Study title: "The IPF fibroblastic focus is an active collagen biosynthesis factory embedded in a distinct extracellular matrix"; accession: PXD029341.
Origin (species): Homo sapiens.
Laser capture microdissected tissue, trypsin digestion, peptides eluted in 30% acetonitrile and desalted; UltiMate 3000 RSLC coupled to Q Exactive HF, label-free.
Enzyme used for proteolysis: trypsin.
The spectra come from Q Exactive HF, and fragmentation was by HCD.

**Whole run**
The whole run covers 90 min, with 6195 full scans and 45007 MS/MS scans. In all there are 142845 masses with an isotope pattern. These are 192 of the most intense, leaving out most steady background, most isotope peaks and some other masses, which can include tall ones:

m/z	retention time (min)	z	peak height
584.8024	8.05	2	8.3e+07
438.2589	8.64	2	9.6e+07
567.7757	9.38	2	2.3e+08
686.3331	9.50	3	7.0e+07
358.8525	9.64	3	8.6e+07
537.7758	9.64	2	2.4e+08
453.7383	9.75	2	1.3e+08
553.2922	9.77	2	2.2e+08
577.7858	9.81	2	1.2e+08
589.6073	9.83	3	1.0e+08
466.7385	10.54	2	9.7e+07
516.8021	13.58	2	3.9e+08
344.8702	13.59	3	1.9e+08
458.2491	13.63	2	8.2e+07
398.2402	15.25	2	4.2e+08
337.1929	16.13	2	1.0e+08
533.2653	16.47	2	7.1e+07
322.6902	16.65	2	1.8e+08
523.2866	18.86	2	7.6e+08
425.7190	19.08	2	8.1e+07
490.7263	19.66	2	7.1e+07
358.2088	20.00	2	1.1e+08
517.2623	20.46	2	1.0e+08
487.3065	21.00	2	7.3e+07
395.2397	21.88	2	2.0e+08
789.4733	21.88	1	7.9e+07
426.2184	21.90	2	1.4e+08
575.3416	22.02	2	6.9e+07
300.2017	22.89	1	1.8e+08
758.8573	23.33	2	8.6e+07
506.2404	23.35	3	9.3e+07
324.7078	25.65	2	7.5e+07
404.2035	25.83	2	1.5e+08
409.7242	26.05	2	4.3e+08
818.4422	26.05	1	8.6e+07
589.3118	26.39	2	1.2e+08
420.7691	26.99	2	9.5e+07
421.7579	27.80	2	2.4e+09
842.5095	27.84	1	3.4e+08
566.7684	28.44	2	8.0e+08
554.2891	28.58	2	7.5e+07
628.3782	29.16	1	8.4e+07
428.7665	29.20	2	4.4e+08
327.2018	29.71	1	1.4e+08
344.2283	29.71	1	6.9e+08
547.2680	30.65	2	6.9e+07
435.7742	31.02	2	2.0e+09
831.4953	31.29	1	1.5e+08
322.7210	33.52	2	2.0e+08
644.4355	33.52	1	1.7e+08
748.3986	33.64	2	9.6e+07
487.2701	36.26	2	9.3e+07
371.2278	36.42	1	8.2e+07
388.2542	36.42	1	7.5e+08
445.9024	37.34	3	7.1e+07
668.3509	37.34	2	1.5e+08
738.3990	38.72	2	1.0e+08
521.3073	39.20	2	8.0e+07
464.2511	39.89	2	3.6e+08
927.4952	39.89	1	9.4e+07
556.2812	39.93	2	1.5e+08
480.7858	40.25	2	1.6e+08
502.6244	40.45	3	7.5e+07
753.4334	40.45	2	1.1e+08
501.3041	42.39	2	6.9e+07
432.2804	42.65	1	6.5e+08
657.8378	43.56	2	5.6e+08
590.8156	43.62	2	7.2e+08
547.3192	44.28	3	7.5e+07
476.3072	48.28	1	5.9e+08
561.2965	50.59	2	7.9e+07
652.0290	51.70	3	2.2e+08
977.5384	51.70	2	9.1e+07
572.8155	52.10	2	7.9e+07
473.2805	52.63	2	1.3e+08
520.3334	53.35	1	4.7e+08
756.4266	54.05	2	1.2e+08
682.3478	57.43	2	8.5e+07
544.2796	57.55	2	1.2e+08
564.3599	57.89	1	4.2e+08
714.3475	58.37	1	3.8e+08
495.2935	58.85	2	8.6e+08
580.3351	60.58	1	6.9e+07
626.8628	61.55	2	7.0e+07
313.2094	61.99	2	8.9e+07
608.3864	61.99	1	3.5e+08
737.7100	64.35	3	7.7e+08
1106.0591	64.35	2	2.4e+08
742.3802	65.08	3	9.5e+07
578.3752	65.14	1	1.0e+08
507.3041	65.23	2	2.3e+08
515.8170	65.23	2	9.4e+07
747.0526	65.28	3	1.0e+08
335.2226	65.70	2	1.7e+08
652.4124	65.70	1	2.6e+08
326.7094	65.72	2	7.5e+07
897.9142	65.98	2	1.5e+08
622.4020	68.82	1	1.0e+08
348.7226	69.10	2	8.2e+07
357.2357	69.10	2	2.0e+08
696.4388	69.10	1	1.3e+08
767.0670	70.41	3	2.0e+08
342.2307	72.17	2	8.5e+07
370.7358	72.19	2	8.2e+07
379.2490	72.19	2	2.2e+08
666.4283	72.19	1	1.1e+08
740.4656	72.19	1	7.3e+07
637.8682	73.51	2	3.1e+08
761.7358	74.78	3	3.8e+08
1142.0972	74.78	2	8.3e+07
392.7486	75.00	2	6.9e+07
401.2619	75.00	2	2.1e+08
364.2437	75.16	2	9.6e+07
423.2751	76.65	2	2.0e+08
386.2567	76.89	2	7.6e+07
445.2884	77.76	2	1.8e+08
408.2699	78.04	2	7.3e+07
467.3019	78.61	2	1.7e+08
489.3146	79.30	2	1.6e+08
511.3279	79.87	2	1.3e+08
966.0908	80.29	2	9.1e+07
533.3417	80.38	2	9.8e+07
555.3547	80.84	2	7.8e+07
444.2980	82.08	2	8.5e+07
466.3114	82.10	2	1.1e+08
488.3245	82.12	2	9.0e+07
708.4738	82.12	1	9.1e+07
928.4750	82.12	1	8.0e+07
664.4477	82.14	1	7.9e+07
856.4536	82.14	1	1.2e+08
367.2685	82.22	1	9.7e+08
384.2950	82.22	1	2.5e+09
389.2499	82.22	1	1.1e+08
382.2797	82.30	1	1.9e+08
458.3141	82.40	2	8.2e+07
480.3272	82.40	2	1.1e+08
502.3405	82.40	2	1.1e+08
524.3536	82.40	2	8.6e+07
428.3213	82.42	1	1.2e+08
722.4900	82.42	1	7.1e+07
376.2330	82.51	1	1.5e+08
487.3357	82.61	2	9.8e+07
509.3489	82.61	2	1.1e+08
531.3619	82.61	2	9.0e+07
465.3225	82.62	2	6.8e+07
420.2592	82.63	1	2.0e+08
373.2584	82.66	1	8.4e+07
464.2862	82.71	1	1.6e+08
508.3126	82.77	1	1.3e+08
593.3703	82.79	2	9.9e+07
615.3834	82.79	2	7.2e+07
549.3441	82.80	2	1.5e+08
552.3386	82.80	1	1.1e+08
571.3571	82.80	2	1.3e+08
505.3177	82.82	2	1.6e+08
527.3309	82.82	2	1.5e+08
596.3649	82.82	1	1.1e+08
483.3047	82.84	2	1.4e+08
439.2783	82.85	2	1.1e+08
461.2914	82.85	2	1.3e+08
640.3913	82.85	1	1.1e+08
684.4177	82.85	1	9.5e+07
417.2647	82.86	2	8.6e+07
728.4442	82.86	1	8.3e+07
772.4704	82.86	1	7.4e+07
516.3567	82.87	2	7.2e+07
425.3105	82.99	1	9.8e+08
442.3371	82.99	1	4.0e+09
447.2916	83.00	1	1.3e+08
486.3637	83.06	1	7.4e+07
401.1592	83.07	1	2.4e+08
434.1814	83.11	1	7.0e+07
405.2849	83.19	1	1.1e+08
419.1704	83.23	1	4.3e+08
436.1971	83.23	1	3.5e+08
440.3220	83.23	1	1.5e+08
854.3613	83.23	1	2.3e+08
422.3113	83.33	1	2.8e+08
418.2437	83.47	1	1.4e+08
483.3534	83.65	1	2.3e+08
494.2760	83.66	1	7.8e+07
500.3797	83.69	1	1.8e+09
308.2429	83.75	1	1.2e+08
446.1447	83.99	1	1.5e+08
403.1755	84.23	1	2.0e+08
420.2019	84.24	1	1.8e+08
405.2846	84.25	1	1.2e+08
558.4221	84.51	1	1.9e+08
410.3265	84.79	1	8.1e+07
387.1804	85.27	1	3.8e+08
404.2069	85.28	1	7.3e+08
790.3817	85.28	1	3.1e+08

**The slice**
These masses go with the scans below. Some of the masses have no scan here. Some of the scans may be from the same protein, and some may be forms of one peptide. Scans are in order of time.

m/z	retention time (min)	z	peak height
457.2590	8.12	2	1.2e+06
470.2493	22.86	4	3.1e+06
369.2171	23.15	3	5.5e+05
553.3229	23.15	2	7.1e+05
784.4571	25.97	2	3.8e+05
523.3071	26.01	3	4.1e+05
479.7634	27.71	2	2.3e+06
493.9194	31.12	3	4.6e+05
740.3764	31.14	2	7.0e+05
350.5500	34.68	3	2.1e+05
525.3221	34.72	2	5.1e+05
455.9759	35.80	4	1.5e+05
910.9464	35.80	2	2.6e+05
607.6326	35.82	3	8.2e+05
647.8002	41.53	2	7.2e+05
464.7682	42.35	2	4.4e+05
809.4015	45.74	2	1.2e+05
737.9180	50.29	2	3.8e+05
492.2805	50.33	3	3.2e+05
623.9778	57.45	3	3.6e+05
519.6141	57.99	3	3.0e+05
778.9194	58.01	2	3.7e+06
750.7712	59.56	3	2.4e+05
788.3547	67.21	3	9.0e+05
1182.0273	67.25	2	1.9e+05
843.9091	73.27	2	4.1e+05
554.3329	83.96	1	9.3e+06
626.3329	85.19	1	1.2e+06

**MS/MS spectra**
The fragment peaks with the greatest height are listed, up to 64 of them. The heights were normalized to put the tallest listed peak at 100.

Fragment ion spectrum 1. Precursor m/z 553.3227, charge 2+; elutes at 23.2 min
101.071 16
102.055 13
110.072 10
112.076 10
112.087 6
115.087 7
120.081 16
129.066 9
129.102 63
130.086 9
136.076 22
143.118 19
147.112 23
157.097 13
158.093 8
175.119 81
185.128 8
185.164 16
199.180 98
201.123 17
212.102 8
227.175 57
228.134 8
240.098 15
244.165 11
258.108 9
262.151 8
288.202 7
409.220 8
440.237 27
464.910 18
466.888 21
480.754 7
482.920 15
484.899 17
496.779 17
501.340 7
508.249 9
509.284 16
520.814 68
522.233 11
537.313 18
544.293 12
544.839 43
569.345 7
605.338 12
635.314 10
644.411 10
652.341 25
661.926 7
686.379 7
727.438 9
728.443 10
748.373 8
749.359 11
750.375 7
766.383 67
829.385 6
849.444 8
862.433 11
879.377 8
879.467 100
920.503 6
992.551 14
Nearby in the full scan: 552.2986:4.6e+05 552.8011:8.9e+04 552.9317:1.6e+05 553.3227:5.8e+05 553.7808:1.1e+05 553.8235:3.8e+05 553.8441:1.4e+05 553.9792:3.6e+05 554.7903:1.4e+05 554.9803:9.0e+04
Candidates, best first:
#1 ILINDAYKR, 99%
Source protein: Mitochondrial inner membrane m-AAA protease component AFG3L2 (AFG3L2, Q9Y4W6)
Fragment ions:
101.071 16 none
102.055 13 none
110.072 10 none
112.076 10 none
112.087 6 imm R-NH3
115.087 7 none
120.081 16 none
129.066 9 none
129.102 63 none
130.086 9 none
136.076 22 imm Y
143.118 19 none
147.112 23 none
157.097 13 none
158.093 8 y(1)-NH3
175.119 81 y(1)
185.128 8 none
185.164 16 none
199.180 98 a(2)
201.123 17 none
212.102 8 none
227.175 57 b(2)
228.134 8 internal-IN
240.098 15 none
244.165 11 none
258.108 9 none
262.151 8 none
288.202 7 none
409.220 8 none
440.237 27 y(7)++
464.910 18 none
466.888 21 none
480.754 7 none
482.920 15 none
484.899 17 none
496.779 17 y(8)++
501.340 7 none
508.249 9 none
509.284 16 none
520.814 68 none
522.233 11 none
537.313 18 y(4)
544.293 12 none
544.839 43 none
569.345 7 none
605.338 12 none
635.314 10 y(5)-NH3
644.411 10 none
652.341 25 y(5)
661.926 7 none
686.379 7 none
727.438 9 none
728.443 10 none
748.373 8 y(6)-H2O
749.359 11 y(6)-NH3
750.375 7 none
766.383 67 y(6)
829.385 6 none
849.444 8 none
862.433 11 y(7)-NH3
879.377 8 none
879.467 100 y(7)
920.503 6 none
992.551 14 y(8)

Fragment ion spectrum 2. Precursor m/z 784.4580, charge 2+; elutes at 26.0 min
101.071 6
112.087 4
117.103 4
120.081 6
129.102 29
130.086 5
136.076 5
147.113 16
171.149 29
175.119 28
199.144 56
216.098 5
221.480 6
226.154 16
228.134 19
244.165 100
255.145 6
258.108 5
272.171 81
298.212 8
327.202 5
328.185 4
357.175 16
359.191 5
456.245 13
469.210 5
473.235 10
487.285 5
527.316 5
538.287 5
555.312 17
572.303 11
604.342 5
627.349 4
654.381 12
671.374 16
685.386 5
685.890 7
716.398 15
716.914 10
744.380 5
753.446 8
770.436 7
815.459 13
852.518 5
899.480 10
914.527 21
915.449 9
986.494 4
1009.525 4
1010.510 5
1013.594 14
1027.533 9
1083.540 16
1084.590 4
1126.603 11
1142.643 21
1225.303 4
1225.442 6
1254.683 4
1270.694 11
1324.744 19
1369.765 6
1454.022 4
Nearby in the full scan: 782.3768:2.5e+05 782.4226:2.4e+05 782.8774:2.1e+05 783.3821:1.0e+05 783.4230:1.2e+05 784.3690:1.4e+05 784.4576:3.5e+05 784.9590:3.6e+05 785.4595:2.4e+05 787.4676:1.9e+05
Candidates, best first:
#1 VVVQEVVVTQKDPK, 99%
Source protein: Envoplakin (EVPL, Q92817)
Fragment ions:
101.071 6 imm Q
112.087 4 none
117.103 4 none
120.081 6 none
129.102 29 y(1)-H2O
130.086 5 y(1)-NH3
136.076 5 none
147.113 16 y(1)
171.149 29 a(2)
175.119 28 none
199.144 56 b(2)
216.098 5 none
221.480 6 none
226.154 16 y(2)-H2O
228.134 19 internal-VQ
244.165 100 y(2)
255.145 6 none
258.108 5 internal-QE
272.171 81 none
298.212 8 b(3)
327.202 5 internal-VVQ
328.185 4 internal-EVV
357.175 16 internal-VQE
359.191 5 y(3)
456.245 13 internal-VVQE
469.210 5 none
473.235 10 internal-TQKD
487.285 5 y(4)
527.316 5 a(5)
538.287 5 b(5)-NH3
555.312 17 b(5)
572.303 11 none
604.342 5 none
627.349 4 none
654.381 12 b(6)
671.374 16 none
685.386 5 y(12)++
685.890 7 y(12)++ M+1
716.398 15 y(6)
716.914 10 none
744.380 5 none
753.446 8 b(7)
770.436 7 none
815.459 13 y(7)
852.518 5 b(8)
899.480 10 none
914.527 21 y(8)
915.449 9 none
986.494 4 none
1009.525 4 none
1010.510 5 none
1013.594 14 y(9)
1027.533 9 none
1083.540 16 none
1084.590 4 none
1126.603 11 none
1142.643 21 y(10)
1225.303 4 none
1225.442 6 none
1254.683 4 none
1270.694 11 y(11)
1324.744 19 b(12)
1369.765 6 y(12)
1454.022 4 none

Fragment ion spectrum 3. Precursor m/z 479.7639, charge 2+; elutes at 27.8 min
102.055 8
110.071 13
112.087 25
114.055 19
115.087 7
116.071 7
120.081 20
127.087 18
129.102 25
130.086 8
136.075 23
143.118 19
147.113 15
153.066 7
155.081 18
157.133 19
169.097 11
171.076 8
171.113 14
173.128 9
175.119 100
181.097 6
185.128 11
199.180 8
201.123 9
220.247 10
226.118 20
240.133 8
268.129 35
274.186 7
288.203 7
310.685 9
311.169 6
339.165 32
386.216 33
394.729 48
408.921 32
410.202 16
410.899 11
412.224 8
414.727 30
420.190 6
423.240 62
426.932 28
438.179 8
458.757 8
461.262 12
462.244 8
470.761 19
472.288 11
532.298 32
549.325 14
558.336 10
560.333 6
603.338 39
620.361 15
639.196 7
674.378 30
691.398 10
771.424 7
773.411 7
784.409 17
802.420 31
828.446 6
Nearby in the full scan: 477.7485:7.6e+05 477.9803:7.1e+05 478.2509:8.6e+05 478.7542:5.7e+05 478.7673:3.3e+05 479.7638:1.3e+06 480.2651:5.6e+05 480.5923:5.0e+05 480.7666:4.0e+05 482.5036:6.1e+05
Candidates, best first:
#1 [+42.0106]-AGPAAAFRR, 99%
Source protein: Transmembrane protein 256 (TMEM256, Q8N2U0)
Fragment ions:
102.055 8 none
110.071 13 none
112.087 25 imm R-NH3
114.055 19 b(1)
115.087 7 none
116.071 7 none
120.081 20 imm F
127.087 18 internal-GP-CO
129.102 25 none
130.086 8 none
136.075 23 none
143.118 19 none
147.113 15 none
153.066 7 b(2)-H2O
155.081 18 internal-GP
157.133 19 none
169.097 11 internal-PA
171.076 8 b(2)
171.113 14 none
173.128 9 none
175.119 100 y(1)
181.097 6 none
185.128 11 none
199.180 8 none
201.123 9 none
220.247 10 none
226.118 20 internal-GPA
240.133 8 a(3)
268.129 35 b(3)
274.186 7 none
288.203 7 none
310.685 9 y(5)++
311.169 6 a(4)
339.165 32 b(4)
386.216 33 y(7)-NH3++
394.729 48 y(7)++
408.921 32 none
410.202 16 b(5)
410.899 11 none
412.224 8 none
414.727 30 y(8)-NH3++
420.190 6 none
423.240 62 y(8)++
426.932 28 none
438.179 8 none
458.757 8 none
461.262 12 y(3)-NH3
462.244 8 none
470.761 19 prec-H2O++
472.288 11 none
532.298 32 y(4)-NH3
549.325 14 y(4)
558.336 10 none
560.333 6 none
603.338 39 y(5)-NH3
620.361 15 y(5)
639.196 7 none
674.378 30 y(6)-NH3
691.398 10 y(6)
771.424 7 y(7)-NH3
773.411 7 none
784.409 17 b(8)
802.420 31 none
828.446 6 y(8)-NH3

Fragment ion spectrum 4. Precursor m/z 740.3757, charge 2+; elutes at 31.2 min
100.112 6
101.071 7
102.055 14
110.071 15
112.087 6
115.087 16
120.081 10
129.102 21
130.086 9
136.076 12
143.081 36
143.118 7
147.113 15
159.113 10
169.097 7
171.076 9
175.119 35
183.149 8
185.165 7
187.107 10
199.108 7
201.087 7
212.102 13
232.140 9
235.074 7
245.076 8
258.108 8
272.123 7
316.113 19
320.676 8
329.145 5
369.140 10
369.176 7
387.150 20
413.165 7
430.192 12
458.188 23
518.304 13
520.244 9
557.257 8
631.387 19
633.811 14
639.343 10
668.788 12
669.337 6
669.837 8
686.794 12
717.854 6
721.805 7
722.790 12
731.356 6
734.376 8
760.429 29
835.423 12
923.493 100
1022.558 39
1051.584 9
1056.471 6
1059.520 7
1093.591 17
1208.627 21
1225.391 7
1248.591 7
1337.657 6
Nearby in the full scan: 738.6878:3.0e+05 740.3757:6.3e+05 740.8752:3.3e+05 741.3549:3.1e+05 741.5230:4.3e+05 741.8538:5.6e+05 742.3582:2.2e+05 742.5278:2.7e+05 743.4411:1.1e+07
Candidates, best first:
#1 AAEDAVYELQSKR, 99%
Source protein: Envoplakin (EVPL, Q92817)
Fragment ions:
100.112 6 none
101.071 7 imm Q
102.055 14 imm E
110.071 15 none
112.087 6 imm R-NH3
115.087 16 a(2)
120.081 10 none
129.102 21 none
130.086 9 none
136.076 12 imm Y
143.081 36 b(2)
143.118 7 none
147.113 15 none
159.113 10 none
169.097 7 none
171.076 9 none
175.119 35 y(1)
183.149 8 none
185.165 7 none
187.107 10 none
199.108 7 none
201.087 7 internal-AE
212.102 13 none
232.140 9 none
235.074 7 none
245.076 8 internal-ED
258.108 8 none
272.123 7 b(3)
316.113 19 internal-AED
320.676 8 none
329.145 5 none
369.140 10 b(4)-H2O
369.176 7 none
387.150 20 b(4)
413.165 7 none
430.192 12 a(5)
458.188 23 b(5)
518.304 13 y(4)
520.244 9 none
557.257 8 b(6)
631.387 19 y(5)
633.811 14 none
639.343 10 none
668.788 12 none
669.337 6 y(11)++
669.837 8 y(11)++ M+1
686.794 12 none
717.854 6 none
721.805 7 none
722.790 12 none
731.356 6 none
734.376 8 none
760.429 29 y(6)
835.423 12 none
923.493 100 y(7)
1022.558 39 y(8)
1051.584 9 none
1056.471 6 none
1059.520 7 none
1093.591 17 y(9)
1208.627 21 y(10)
1225.391 7 none
1248.591 7 none
1337.657 6 y(11)

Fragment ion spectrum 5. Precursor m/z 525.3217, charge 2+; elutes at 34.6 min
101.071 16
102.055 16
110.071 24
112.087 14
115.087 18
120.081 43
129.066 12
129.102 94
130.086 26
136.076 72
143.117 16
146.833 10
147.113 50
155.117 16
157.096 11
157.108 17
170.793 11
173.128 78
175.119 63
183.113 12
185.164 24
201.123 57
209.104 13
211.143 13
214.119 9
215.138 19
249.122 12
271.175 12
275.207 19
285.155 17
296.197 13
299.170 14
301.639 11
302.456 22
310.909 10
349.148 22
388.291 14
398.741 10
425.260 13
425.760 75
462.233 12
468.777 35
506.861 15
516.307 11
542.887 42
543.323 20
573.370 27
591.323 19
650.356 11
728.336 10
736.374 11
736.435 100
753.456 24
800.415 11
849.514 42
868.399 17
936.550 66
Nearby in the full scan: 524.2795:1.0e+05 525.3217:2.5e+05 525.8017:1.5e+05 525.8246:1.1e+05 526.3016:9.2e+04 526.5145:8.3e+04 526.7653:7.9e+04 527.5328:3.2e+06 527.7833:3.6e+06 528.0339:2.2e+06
Candidates, best first:
#1 LSIYNALKK, 99%
Source protein: Plectin (PLEC, Q15149)
Fragment ions:
101.071 16 none
102.055 16 none
110.071 24 none
112.087 14 none
115.087 18 none
120.081 43 none
129.066 12 none
129.102 94 y(1)-H2O
130.086 26 y(1)-NH3
136.076 72 imm Y
143.117 16 none
146.833 10 none
147.113 50 y(1)
155.117 16 none
157.096 11 none
157.108 17 none
170.793 11 none
173.128 78 a(2)
175.119 63 none
183.113 12 b(2)-H2O
185.164 24 none
201.123 57 b(2)
209.104 13 none
211.143 13 none
214.119 9 none
215.138 19 none
249.122 12 none
271.175 12 none
275.207 19 y(2)
285.155 17 none
296.197 13 b(3)-H2O
299.170 14 internal-NAL
301.639 11 none
302.456 22 none
310.909 10 none
349.148 22 internal-YNA
388.291 14 y(3)
398.741 10 none
425.260 13 y(7)++
425.760 75 none
462.233 12 internal-IYNA
468.777 35 y(8)++
506.861 15 none
516.307 11 none
542.887 42 none
543.323 20 none
573.370 27 y(5)
591.323 19 none
650.356 11 none
728.336 10 none
736.374 11 none
736.435 100 y(6)
753.456 24 none
800.415 11 none
849.514 42 y(7)
868.399 17 none
936.550 66 y(8)

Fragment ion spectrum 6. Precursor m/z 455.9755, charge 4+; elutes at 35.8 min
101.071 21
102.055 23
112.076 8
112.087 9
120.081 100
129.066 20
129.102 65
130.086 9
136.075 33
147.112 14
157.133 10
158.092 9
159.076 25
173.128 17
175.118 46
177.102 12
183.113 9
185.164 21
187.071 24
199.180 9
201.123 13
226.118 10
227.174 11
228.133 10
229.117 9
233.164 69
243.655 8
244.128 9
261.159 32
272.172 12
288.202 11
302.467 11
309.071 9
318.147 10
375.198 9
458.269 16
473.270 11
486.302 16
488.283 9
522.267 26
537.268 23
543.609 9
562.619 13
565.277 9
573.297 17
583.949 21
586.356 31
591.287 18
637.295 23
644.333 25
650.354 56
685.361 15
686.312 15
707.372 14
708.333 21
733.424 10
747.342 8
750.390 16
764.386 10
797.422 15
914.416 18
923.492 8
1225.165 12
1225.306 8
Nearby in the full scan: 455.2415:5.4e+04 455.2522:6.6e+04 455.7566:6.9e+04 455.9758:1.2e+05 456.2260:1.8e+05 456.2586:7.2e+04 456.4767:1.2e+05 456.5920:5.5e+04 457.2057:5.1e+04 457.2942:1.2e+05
Candidates, best first:
#1 AGEVERDLDKADSM[+15.9949]IR, 90%
Source protein: Plectin (PLEC, Q15149)
Fragment ions:
101.071 21 a(2)
102.055 23 imm E
112.076 8 none
112.087 9 imm R-NH3
120.081 100 none
129.066 20 b(2)
129.102 65 none
130.086 9 none
136.075 33 none
147.112 14 none
157.133 10 none
158.092 9 y(1)-NH3
159.076 25 none
173.128 17 none
175.118 46 y(1)
177.102 12 none
183.113 9 none
185.164 21 none
187.071 24 none
199.180 9 none
201.123 13 none
226.118 10 none
227.174 11 none
228.133 10 none
229.117 9 none
233.164 69 none
243.655 8 none
244.128 9 none
261.159 32 none
272.172 12 none
288.202 11 y(2)
302.467 11 none
309.071 9 none
318.147 10 none
375.198 9 none
458.269 16 y(4)-CH4SO
473.270 11 none
486.302 16 none
488.283 9 none
522.267 26 y(4)
537.268 23 none
543.609 9 none
562.619 13 none
565.277 9 none
573.297 17 y(5)-CH4SO
583.949 21 y(15)+++
586.356 31 none
591.287 18 none
637.295 23 y(5)
644.333 25 y(6)-CH4SO
650.354 56 none
685.361 15 none
686.312 15 none
707.372 14 none
708.333 21 y(6)
733.424 10 none
747.342 8 none
750.390 16 none
764.386 10 none
797.422 15 none
914.416 18 none
923.492 8 none
1225.165 12 none
1225.306 8 none

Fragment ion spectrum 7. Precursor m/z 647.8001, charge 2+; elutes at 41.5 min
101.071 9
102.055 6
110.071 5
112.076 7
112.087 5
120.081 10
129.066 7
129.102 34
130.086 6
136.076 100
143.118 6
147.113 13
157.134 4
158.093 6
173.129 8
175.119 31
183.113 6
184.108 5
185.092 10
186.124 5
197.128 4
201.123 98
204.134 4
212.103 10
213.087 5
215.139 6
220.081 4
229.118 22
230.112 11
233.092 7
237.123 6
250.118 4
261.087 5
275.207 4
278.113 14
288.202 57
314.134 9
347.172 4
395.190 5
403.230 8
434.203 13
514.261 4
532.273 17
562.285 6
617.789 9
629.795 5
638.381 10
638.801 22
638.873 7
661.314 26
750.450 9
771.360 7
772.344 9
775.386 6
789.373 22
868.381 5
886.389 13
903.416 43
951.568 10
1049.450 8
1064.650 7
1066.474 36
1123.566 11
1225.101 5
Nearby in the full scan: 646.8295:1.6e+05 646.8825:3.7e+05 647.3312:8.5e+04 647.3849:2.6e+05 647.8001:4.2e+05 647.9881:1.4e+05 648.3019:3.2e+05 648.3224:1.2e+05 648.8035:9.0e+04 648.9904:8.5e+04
Candidates, best first:
#1 DIYNQEEDLR, 99%
Source protein: HLA class II histocompatibility antigen, DR beta 5 chain (HLA-DRB5, Q30154)
Fragment ions:
101.071 9 imm Q
102.055 6 imm E
110.071 5 none
112.076 7 none
112.087 5 imm R-NH3
120.081 10 none
129.066 7 none
129.102 34 none
130.086 6 none
136.076 100 imm Y
143.118 6 none
147.113 13 none
157.134 4 none
158.093 6 y(1)-NH3
173.129 8 none
175.119 31 y(1)
183.113 6 none
184.108 5 none
185.092 10 none
186.124 5 none
197.128 4 none
201.123 98 a(2)
204.134 4 none
212.103 10 none
213.087 5 none
215.139 6 none
220.081 4 none
229.118 22 b(2)
230.112 11 none
233.092 7 none
237.123 6 none
250.118 4 internal-YN-CO
261.087 5 none
275.207 4 none
278.113 14 internal-YN
288.202 57 y(2)
314.134 9 none
347.172 4 none
395.190 5 y(6)++
403.230 8 y(3)
434.203 13 none
514.261 4 y(4)-H2O
532.273 17 y(4)
562.285 6 none
617.789 9 none
629.795 5 none
638.381 10 none
638.801 22 none
638.873 7 none
661.314 26 y(5)
750.450 9 none
771.360 7 y(6)-H2O
772.344 9 y(6)-NH3
775.386 6 none
789.373 22 y(6)
868.381 5 none
886.389 13 y(7)-NH3
903.416 43 y(7)
951.568 10 none
1049.450 8 y(8)-NH3
1064.650 7 none
1066.474 36 y(8)
1123.566 11 none
1225.101 5 none

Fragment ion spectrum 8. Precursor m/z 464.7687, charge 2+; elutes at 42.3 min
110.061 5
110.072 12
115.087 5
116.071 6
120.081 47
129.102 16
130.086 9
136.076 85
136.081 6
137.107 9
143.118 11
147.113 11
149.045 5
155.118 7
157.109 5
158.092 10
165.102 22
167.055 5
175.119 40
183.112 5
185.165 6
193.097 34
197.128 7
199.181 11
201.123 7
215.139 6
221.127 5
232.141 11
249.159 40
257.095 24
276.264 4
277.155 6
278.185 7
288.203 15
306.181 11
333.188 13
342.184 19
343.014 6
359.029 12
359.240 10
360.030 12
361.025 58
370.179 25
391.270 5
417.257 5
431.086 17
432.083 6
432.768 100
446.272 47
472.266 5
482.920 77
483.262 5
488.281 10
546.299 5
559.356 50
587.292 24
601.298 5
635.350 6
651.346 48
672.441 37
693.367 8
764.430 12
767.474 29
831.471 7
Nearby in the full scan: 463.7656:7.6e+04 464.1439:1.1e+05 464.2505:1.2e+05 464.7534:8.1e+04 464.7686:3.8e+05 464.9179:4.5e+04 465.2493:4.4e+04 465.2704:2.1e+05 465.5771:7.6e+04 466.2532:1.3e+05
Candidates, best first: unassigned

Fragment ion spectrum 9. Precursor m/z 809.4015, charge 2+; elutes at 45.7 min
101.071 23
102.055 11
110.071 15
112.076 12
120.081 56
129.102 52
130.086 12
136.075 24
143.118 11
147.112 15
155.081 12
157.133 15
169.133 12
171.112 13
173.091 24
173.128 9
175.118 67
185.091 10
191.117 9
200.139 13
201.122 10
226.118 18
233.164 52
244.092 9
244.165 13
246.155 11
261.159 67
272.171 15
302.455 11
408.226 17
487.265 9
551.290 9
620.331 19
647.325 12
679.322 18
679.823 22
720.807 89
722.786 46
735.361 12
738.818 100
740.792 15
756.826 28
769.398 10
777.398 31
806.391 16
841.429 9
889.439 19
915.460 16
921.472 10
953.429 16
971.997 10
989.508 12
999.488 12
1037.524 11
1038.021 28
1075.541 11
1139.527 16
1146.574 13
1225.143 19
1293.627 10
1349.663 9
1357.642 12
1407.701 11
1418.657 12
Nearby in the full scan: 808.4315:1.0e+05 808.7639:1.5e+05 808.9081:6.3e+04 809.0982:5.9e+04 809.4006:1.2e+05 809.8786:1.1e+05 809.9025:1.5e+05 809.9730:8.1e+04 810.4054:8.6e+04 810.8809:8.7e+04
Candidates, best first:
#1 FLFASVM[+15.9949]ADKDTTR, 99%
Source protein: Sortilin (SORT1, Q99523)
Fragment ions:
101.071 23 none
102.055 11 none
110.071 15 none
112.076 12 none
120.081 56 imm F
129.102 52 none
130.086 12 none
136.075 24 none
143.118 11 none
147.112 15 none
155.081 12 none
157.133 15 none
169.133 12 none
171.112 13 none
173.091 24 none
173.128 9 none
175.118 67 y(1)
185.091 10 none
191.117 9 none
200.139 13 none
201.122 10 none
226.118 18 none
233.164 52 a(2)
244.092 9 none
244.165 13 none
246.155 11 none
261.159 67 b(2)
272.171 15 none
302.455 11 none
408.226 17 b(3)
487.265 9 none
551.290 9 none
620.331 19 y(5)
647.325 12 y(12)-CH4SO++
679.322 18 y(12)++
679.823 22 y(12)++ M+1
720.807 89 none
722.786 46 none
735.361 12 y(6)
738.818 100 none
740.792 15 none
756.826 28 none
769.398 10 none
777.398 31 prec-CH4SO++
806.391 16 y(7)
841.429 9 none
889.439 19 y(8)-CH4SO
915.460 16 none
921.472 10 none
953.429 16 y(8)
971.997 10 none
989.508 12 none
999.488 12 none
1037.524 11 none
1038.021 28 none
1075.541 11 none
1139.527 16 y(10)
1146.574 13 y(11)-CH4SO
1225.143 19 none
1293.627 10 none
1349.663 9 none
1357.642 12 y(12)
1407.701 11 none
1418.657 12 none

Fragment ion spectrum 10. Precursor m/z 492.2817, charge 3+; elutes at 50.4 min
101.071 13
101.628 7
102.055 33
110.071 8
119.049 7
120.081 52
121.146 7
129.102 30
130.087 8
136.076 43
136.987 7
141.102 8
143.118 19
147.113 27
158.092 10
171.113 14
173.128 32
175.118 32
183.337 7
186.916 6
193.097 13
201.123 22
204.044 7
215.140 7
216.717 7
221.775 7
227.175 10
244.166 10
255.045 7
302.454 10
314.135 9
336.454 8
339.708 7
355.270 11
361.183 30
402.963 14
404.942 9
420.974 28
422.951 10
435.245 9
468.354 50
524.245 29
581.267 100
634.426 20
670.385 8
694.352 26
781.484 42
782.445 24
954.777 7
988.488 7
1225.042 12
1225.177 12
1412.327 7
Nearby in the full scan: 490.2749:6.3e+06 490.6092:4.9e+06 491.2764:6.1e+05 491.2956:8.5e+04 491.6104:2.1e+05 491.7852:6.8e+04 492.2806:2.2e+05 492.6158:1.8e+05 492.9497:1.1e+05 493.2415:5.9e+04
Candidates, best first:
#1 K[+14.0157]LVIPSELGYGER, 85%
#2 none of these, 15%
Source protein: Peptidyl-prolyl cis-trans isomerase FKBP2 (FKBP2, P26885)
Fragment ions:
101.071 13 none
101.628 7 none
102.055 33 imm E
110.071 8 none
119.049 7 none
120.081 52 none
121.146 7 none
129.102 30 none
130.087 8 none
136.076 43 imm Y
136.987 7 none
141.102 8 none
143.118 19 internal-LG-CO
147.113 27 none
158.092 10 y(1)-NH3
171.113 14 internal-LG
173.128 32 none
175.118 32 y(1)
183.337 7 none
186.916 6 none
193.097 13 none
201.123 22 none
204.044 7 none
215.140 7 none
216.717 7 none
221.775 7 none
227.175 10 none
244.166 10 none
255.045 7 none
302.454 10 none
314.135 9 internal-PSE
336.454 8 none
339.708 7 none
355.270 11 b(3)
361.183 30 y(3)
402.963 14 none
404.942 9 none
420.974 28 none
422.951 10 none
435.245 9 none
468.354 50 b(4)
524.245 29 y(4)
581.267 100 y(5)
634.426 20 b(6)-H2O
670.385 8 none
694.352 26 y(6)
781.484 42 b(7)
782.445 24 none
954.777 7 none
988.488 7 none
1225.042 12 none
1225.177 12 none
1412.327 7 none

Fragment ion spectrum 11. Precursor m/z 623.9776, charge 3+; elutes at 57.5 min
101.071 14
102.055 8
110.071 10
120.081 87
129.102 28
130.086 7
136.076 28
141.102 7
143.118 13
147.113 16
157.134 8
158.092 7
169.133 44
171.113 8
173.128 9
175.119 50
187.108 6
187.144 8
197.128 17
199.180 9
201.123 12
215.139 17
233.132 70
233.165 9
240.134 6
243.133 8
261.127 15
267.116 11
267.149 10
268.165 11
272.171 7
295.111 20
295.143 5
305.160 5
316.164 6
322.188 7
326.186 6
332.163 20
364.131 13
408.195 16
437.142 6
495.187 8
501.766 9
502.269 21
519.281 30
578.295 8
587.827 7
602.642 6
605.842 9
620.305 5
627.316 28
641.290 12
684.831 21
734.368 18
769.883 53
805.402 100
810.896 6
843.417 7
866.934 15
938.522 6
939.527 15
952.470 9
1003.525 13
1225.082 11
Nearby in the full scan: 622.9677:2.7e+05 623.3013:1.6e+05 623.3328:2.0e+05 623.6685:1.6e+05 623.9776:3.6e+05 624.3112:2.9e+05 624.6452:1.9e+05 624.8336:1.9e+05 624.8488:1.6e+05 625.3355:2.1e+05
Candidates, best first:
#1 M[+15.9949]IAAVDTDSPREVFFR, 99%
Source protein: Apoptosis regulator BAX (BAX, Q07812)
Fragment ions:
101.071 14 none
102.055 8 imm E
110.071 10 none
120.081 87 imm F
129.102 28 none
130.086 7 none
136.076 28 none
141.102 7 none
143.118 13 internal-AV-CO
147.113 16 none
157.134 8 none
158.092 7 y(1)-NH3
169.133 44 none
171.113 8 internal-AV
173.128 9 none
175.119 50 y(1)
187.108 6 none
187.144 8 none
197.128 17 b(2)-CH4SO
199.180 9 none
201.123 12 none
215.139 17 none
233.132 70 a(2)
233.165 9 none
240.134 6 none
243.133 8 none
261.127 15 b(2)
267.116 11 none
267.149 10 internal-FF-CO
268.165 11 b(3)-CH4SO
272.171 7 none
295.111 20 none
295.143 5 internal-FF
305.160 5 y(2)-NH3
316.164 6 none
322.188 7 y(2)
326.186 6 none
332.163 20 b(3)
364.131 13 none
408.195 16 none
437.142 6 none
495.187 8 none
501.766 9 none
502.269 21 b(5)
519.281 30 y(8)++
578.295 8 none
587.827 7 none
602.642 6 prec-CH4SO+++
605.842 9 none
620.305 5 none
627.316 28 y(10)++
641.290 12 none
684.831 21 y(11)++
734.368 18 y(12)++
769.883 53 y(13)++
805.402 100 y(14)++
810.896 6 none
843.417 7 none
866.934 15 none
938.522 6 none
939.527 15 none
952.470 9 none
1003.525 13 none
1225.082 11 none

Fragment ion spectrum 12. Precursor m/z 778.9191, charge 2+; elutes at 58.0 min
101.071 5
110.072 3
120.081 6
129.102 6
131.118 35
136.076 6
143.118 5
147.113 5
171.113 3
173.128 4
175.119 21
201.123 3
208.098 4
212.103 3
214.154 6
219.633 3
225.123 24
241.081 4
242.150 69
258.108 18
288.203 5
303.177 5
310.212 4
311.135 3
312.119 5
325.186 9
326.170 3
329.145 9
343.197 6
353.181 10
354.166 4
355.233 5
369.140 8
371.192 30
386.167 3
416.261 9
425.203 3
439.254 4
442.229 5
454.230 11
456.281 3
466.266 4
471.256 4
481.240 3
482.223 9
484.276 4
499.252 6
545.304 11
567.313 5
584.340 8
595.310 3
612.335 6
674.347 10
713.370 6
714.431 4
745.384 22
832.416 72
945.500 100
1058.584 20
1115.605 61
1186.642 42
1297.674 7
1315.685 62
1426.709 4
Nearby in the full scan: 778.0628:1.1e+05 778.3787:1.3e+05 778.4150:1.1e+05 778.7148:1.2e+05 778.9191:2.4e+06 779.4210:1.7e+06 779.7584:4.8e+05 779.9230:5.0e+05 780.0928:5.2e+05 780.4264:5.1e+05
Candidates, best first:
#1 LQEAGILSAEELQR, 99%
Source protein: Plectin (PLEC, Q15149)
Fragment ions:
101.071 5 imm Q
110.072 3 none
120.081 6 none
129.102 6 none
131.118 35 none
136.076 6 none
143.118 5 internal-GI-CO
147.113 5 none
171.113 3 internal-GI
173.128 4 internal-LS-CO
175.119 21 y(1)
201.123 3 internal-LS
208.098 4 none
212.103 3 none
214.154 6 a(2)
219.633 3 none
225.123 24 b(2)-NH3
241.081 4 none
242.150 69 b(2)
258.108 18 internal-QE
288.203 5 none
303.177 5 y(2)
310.212 4 none
311.135 3 internal-QEA-H2O
312.119 5 none
325.186 9 none
326.170 3 none
329.145 9 internal-QEA
343.197 6 a(3)
353.181 10 b(3)-H2O
354.166 4 b(3)-NH3
355.233 5 internal-AGIL
369.140 8 none
371.192 30 b(3)
386.167 3 internal-QEAG
416.261 9 y(3)
425.203 3 b(4)-NH3
439.254 4 none
442.229 5 b(4)
454.230 11 none
456.281 3 none
466.266 4 none
471.256 4 a(5)
481.240 3 b(5)-H2O
482.223 9 b(5)-NH3
484.276 4 none
499.252 6 b(5)
545.304 11 y(4)
567.313 5 none
584.340 8 a(6)
595.310 3 b(6)-NH3
612.335 6 b(6)
674.347 10 y(5)
713.370 6 y(13)-H2O++
714.431 4 none
745.384 22 y(6)
832.416 72 y(7)
945.500 100 y(8)
1058.584 20 y(9)
1115.605 61 y(10)
1186.642 42 y(11)
1297.674 7 y(12)-H2O
1315.685 62 y(12)
1426.709 4 y(13)-NH3

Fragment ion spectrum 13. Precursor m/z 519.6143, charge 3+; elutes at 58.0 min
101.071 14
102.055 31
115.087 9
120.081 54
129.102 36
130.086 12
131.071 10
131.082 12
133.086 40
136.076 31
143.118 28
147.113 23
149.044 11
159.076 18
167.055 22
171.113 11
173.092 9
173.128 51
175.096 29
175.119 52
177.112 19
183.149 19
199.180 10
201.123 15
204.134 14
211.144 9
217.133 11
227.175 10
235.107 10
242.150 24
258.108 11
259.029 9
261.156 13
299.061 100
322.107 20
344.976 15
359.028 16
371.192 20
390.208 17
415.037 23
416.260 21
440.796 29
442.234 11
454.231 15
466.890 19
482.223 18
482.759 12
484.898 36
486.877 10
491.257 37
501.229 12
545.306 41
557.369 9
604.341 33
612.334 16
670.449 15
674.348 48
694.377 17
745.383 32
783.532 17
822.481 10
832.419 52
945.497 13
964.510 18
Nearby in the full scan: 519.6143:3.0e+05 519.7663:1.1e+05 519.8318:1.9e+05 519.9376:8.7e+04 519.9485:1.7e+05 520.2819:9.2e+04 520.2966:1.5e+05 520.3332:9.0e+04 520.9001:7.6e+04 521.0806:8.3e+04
The same neutral mass as scan 12, at another charge and at about the same time. Recurring here: scan 12's b(6), y(1), y(3), y(4), y(5), y(6), y(7) and y(8).
Candidates, best first:
#1 LQEAGILSAEELQR, 99%
Source protein: Plectin (PLEC, Q15149)
Fragment ions:
101.071 14 imm Q
102.055 31 imm E
115.087 9 none
120.081 54 none
129.102 36 none
130.086 12 none
131.071 10 none
131.082 12 none
133.086 40 none
136.076 31 none
143.118 28 none
147.113 23 none
149.044 11 none
159.076 18 none
167.055 22 none
171.113 11 none
173.092 9 none
173.128 51 none
175.096 29 none
175.119 52 y(1)
177.112 19 none
183.149 19 none
199.180 10 none
201.123 15 none
204.134 14 none
211.144 9 none
217.133 11 none
227.175 10 none
235.107 10 none
242.150 24 b(2)
258.108 11 internal-EAG
259.029 9 none
261.156 13 none
299.061 100 none
322.107 20 none
344.976 15 none
359.028 16 none
371.192 20 b(3)
390.208 17 none
415.037 23 none
416.260 21 y(3)
440.796 29 none
442.234 11 b(4)
454.231 15 none
466.890 19 none
482.223 18 b(5)-NH3
482.759 12 none
484.898 36 none
486.877 10 none
491.257 37 none
501.229 12 none
545.306 41 y(4)
557.369 9 none
604.341 33 none
612.334 16 b(6)
670.449 15 none
674.348 48 y(5)
694.377 17 none
745.383 32 y(6)
783.532 17 none
822.481 10 none
832.419 52 y(7)
945.497 13 y(8)
964.510 18 none

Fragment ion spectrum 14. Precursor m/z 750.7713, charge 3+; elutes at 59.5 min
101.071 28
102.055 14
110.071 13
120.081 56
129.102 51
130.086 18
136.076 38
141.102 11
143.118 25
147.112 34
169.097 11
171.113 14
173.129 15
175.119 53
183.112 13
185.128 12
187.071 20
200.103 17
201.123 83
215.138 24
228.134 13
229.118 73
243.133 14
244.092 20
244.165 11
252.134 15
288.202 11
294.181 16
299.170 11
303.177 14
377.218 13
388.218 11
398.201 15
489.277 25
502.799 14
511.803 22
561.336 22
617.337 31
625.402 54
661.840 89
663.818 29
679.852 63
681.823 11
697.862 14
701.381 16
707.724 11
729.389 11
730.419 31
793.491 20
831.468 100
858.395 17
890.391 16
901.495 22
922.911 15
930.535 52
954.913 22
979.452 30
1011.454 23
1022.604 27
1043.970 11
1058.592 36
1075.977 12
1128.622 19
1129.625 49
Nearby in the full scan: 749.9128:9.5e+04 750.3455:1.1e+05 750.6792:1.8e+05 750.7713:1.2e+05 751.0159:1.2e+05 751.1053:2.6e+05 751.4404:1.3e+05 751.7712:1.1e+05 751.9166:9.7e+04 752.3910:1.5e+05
Candidates, best first:
#1 LK[+14.0157]AGVAAPATQVAQVTLQSVQR, 80%
#2 none of these, 20%
Source protein: Plectin (PLEC, Q15149), if the peptide is right
Fragment ions:
101.071 28 imm Q
102.055 14 none
110.071 13 none
120.081 56 none
129.102 51 none
130.086 18 none
136.076 38 none
141.102 11 none
143.118 25 none
147.112 34 none
169.097 11 none
171.113 14 none
173.129 15 none
175.119 53 y(1)
183.112 13 none
185.128 12 none
187.071 20 none
200.103 17 none
201.123 83 none
215.138 24 none
228.134 13 internal-AGV
229.118 73 none
243.133 14 none
244.092 20 none
244.165 11 none
252.134 15 none
288.202 11 none
294.181 16 none
299.170 11 internal-QVA
303.177 14 y(2)
377.218 13 none
388.218 11 none
398.201 15 internal-PATQ
489.277 25 y(4)
502.799 14 b(11)-H2O++
511.803 22 b(11)++
561.336 22 b(12)++
617.337 31 y(5)
625.402 54 b(7)
661.840 89 none
663.818 29 none
679.852 63 none
681.823 11 none
697.862 14 none
701.381 16 none
707.724 11 none
729.389 11 none
730.419 31 y(6)
793.491 20 b(9)
831.468 100 y(7)
858.395 17 none
890.391 16 none
901.495 22 none
922.911 15 none
930.535 52 y(8)
954.913 22 none
979.452 30 none
1011.454 23 none
1022.604 27 b(11)
1043.970 11 none
1058.592 36 y(9)
1075.977 12 none
1128.622 19 none
1129.625 49 y(10)

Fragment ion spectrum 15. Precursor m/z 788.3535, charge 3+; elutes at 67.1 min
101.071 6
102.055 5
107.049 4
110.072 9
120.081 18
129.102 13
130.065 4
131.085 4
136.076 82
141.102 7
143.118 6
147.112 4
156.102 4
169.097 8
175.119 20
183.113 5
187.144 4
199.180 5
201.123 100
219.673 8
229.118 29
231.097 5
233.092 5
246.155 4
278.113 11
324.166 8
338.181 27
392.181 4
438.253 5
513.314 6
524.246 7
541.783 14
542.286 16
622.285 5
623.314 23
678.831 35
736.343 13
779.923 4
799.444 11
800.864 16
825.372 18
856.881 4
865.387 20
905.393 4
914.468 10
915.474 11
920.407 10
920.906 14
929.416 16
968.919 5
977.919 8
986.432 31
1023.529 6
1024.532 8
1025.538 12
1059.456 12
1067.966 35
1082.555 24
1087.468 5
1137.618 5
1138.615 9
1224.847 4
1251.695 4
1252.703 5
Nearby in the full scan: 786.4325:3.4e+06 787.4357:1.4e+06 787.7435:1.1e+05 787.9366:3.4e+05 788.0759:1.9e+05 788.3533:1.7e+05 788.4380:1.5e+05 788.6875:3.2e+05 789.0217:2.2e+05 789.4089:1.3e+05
Compared with scan 7, the neutral mass is about 1068.45 Da heavier. The peaks in common include scan 7's b(2) and y(1). Moved by the same mass, divided by the ion's charge: scan 7's y(6)++ to 929.416 (y(15)++ here).
Candidates, best first:
#1 DIYNQEEDLRFDSDVGEYR, 99%
Source protein: HLA class II histocompatibility antigen, DR beta 5 chain (HLA-DRB5, Q30154)
Fragment ions:
101.071 6 imm Q
102.055 5 imm E
107.049 4 none
110.072 9 none
120.081 18 imm F
129.102 13 none
130.065 4 none
131.085 4 none
136.076 82 imm Y
141.102 7 none
143.118 6 none
147.112 4 none
156.102 4 none
169.097 8 none
175.119 20 y(1)
183.113 5 none
187.144 4 none
199.180 5 none
201.123 100 a(2)
219.673 8 none
229.118 29 b(2)
231.097 5 none
233.092 5 none
246.155 4 none
278.113 11 internal-YN
324.166 8 none
338.181 27 y(2)
392.181 4 b(3)
438.253 5 none
513.314 6 none
524.246 7 y(4)
541.783 14 none
542.286 16 none
622.285 5 y(10)++
623.314 23 y(5)
678.831 35 y(11)++
736.343 13 y(12)++
779.923 4 none
799.444 11 none
800.864 16 y(13)++
825.372 18 y(7)
856.881 4 none
865.387 20 y(14)++
905.393 4 none
914.468 10 none
915.474 11 none
920.407 10 b(15)++
920.906 14 y(15)-NH3++
929.416 16 y(15)++
968.919 5 none
977.919 8 y(16)-NH3++
986.432 31 y(16)++
1023.529 6 none
1024.532 8 none
1025.538 12 none
1059.456 12 y(17)-NH3++
1067.966 35 y(17)++
1082.555 24 none
1087.468 5 y(9)
1137.618 5 none
1138.615 9 none
1224.847 4 none
1251.695 4 none
1252.703 5 none

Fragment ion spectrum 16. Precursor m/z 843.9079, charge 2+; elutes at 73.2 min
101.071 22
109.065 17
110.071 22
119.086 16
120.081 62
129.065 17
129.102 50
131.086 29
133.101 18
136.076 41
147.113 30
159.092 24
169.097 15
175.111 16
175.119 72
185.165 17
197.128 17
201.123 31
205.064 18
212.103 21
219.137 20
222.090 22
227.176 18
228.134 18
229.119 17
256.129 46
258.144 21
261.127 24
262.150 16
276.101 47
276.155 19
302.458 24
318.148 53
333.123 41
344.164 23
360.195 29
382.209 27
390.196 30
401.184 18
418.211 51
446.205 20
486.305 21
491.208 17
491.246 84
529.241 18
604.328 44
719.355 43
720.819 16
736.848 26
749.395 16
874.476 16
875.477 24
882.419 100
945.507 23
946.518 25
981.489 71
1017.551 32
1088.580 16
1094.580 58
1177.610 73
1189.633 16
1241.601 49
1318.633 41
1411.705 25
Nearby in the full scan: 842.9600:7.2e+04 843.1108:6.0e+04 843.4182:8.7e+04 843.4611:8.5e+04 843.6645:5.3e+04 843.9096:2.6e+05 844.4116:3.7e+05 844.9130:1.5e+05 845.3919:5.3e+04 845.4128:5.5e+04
Candidates, best first:
#1 GAM[+15.9949]GIM[+15.9949]LVYDITNEK, 99%
Source protein: Ras-related protein Rab-8A (RAB8A, P61006) (or a close relative)
Fragment ions:
101.071 22 a(2)
109.065 17 none
110.071 22 none
119.086 16 none
120.081 62 none
129.065 17 b(2)
129.102 50 y(1)-H2O
131.086 29 none
133.101 18 none
136.076 41 imm Y
147.113 30 y(1)
159.092 24 none
169.097 15 none
175.111 16 none
175.119 72 none
185.165 17 none
197.128 17 none
201.123 31 none
205.064 18 none
212.103 21 b(3)-CH4SO
219.137 20 none
222.090 22 none
227.176 18 none
228.134 18 none
229.119 17 none
256.129 46 none
258.144 21 y(2)-H2O
261.127 24 none
262.150 16 none
276.101 47 b(3)
276.155 19 y(2)
302.458 24 none
318.148 53 internal-M[+15.9949]GI
333.123 41 b(4)
344.164 23 none
360.195 29 internal-M[+15.9949]LV
382.209 27 b(5)-CH4SO
390.196 30 y(3)
401.184 18 none
418.211 51 a(5)
446.205 20 b(5)
486.305 21 none
491.208 17 none
491.246 84 y(4)
529.241 18 b(6)-CH4SO
604.328 44 y(5)
719.355 43 y(6)
720.819 16 none
736.848 26 none
749.395 16 none
874.476 16 none
875.477 24 none
882.419 100 y(7)
945.507 23 none
946.518 25 none
981.489 71 y(8)
1017.551 32 none
1088.580 16 none
1094.580 58 y(9)
1177.610 73 y(10)-CH4SO
1189.633 16 none
1241.601 49 y(10)
1318.633 41 none
1411.705 25 y(12)

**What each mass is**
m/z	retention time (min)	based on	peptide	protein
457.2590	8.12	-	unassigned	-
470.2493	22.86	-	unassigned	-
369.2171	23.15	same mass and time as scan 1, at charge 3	ILINDAYKR	AFG3L2
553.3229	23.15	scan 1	ILINDAYKR	AFG3L2
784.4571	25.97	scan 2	VVVQEVVVTQKDPK	EVPL
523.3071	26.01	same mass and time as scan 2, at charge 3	VVVQEVVVTQKDPK	EVPL
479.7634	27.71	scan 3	[+42.0106]-AGPAAAFRR	TMEM256
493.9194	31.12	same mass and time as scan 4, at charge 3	AAEDAVYELQSKR	EVPL
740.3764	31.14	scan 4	AAEDAVYELQSKR	EVPL
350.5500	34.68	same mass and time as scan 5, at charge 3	LSIYNALKK	PLEC
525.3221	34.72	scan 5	LSIYNALKK	PLEC
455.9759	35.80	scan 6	AGEVERDLDKADSM[+15.9949]IR	PLEC
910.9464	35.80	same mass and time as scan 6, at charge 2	AGEVERDLDKADSM[+15.9949]IR	PLEC
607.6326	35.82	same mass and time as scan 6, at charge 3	AGEVERDLDKADSM[+15.9949]IR	PLEC
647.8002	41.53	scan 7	DIYNQEEDLR	HLA-DRB5
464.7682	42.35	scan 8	unassigned	-
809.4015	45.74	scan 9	FLFASVM[+15.9949]ADKDTTR	SORT1
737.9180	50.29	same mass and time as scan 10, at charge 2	K[+14.0157]LVIPSELGYGER	FKBP2
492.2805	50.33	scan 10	K[+14.0157]LVIPSELGYGER	FKBP2
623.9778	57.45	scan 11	M[+15.9949]IAAVDTDSPREVFFR	BAX
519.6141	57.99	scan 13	LQEAGILSAEELQR	PLEC
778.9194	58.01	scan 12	LQEAGILSAEELQR	PLEC
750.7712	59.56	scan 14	LK[+14.0157]AGVAAPATQVAQVTLQSVQR (uncertain)	PLEC, if the peptide is right
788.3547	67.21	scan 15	DIYNQEEDLRFDSDVGEYR	HLA-DRB5
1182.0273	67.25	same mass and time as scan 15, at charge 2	DIYNQEEDLRFDSDVGEYR	HLA-DRB5
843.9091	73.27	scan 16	GAM[+15.9949]GIM[+15.9949]LVYDITNEK	RAB8A (or a close relative)
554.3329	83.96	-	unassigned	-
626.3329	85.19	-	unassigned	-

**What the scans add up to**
- Scans 2 and 4: 2 peptides of Envoplakin (EVPL, Q92817). These scans cover residues 1346-1358 and 1370-1383 of its 2033 residues.
- Scans 5, 6, 12 and 13: 3 peptides of Plectin (PLEC, Q15149). These scans cover residues 572-587, 2795-2808 and 3175-3183 of its 4684 residues. Scan 14 may belong here too.
- Scans 7 and 15: 2 peptides of HLA class II histocompatibility antigen, DR beta 5 chain (HLA-DRB5, Q30154). These scans cover residues 59-77 of its 266 residues.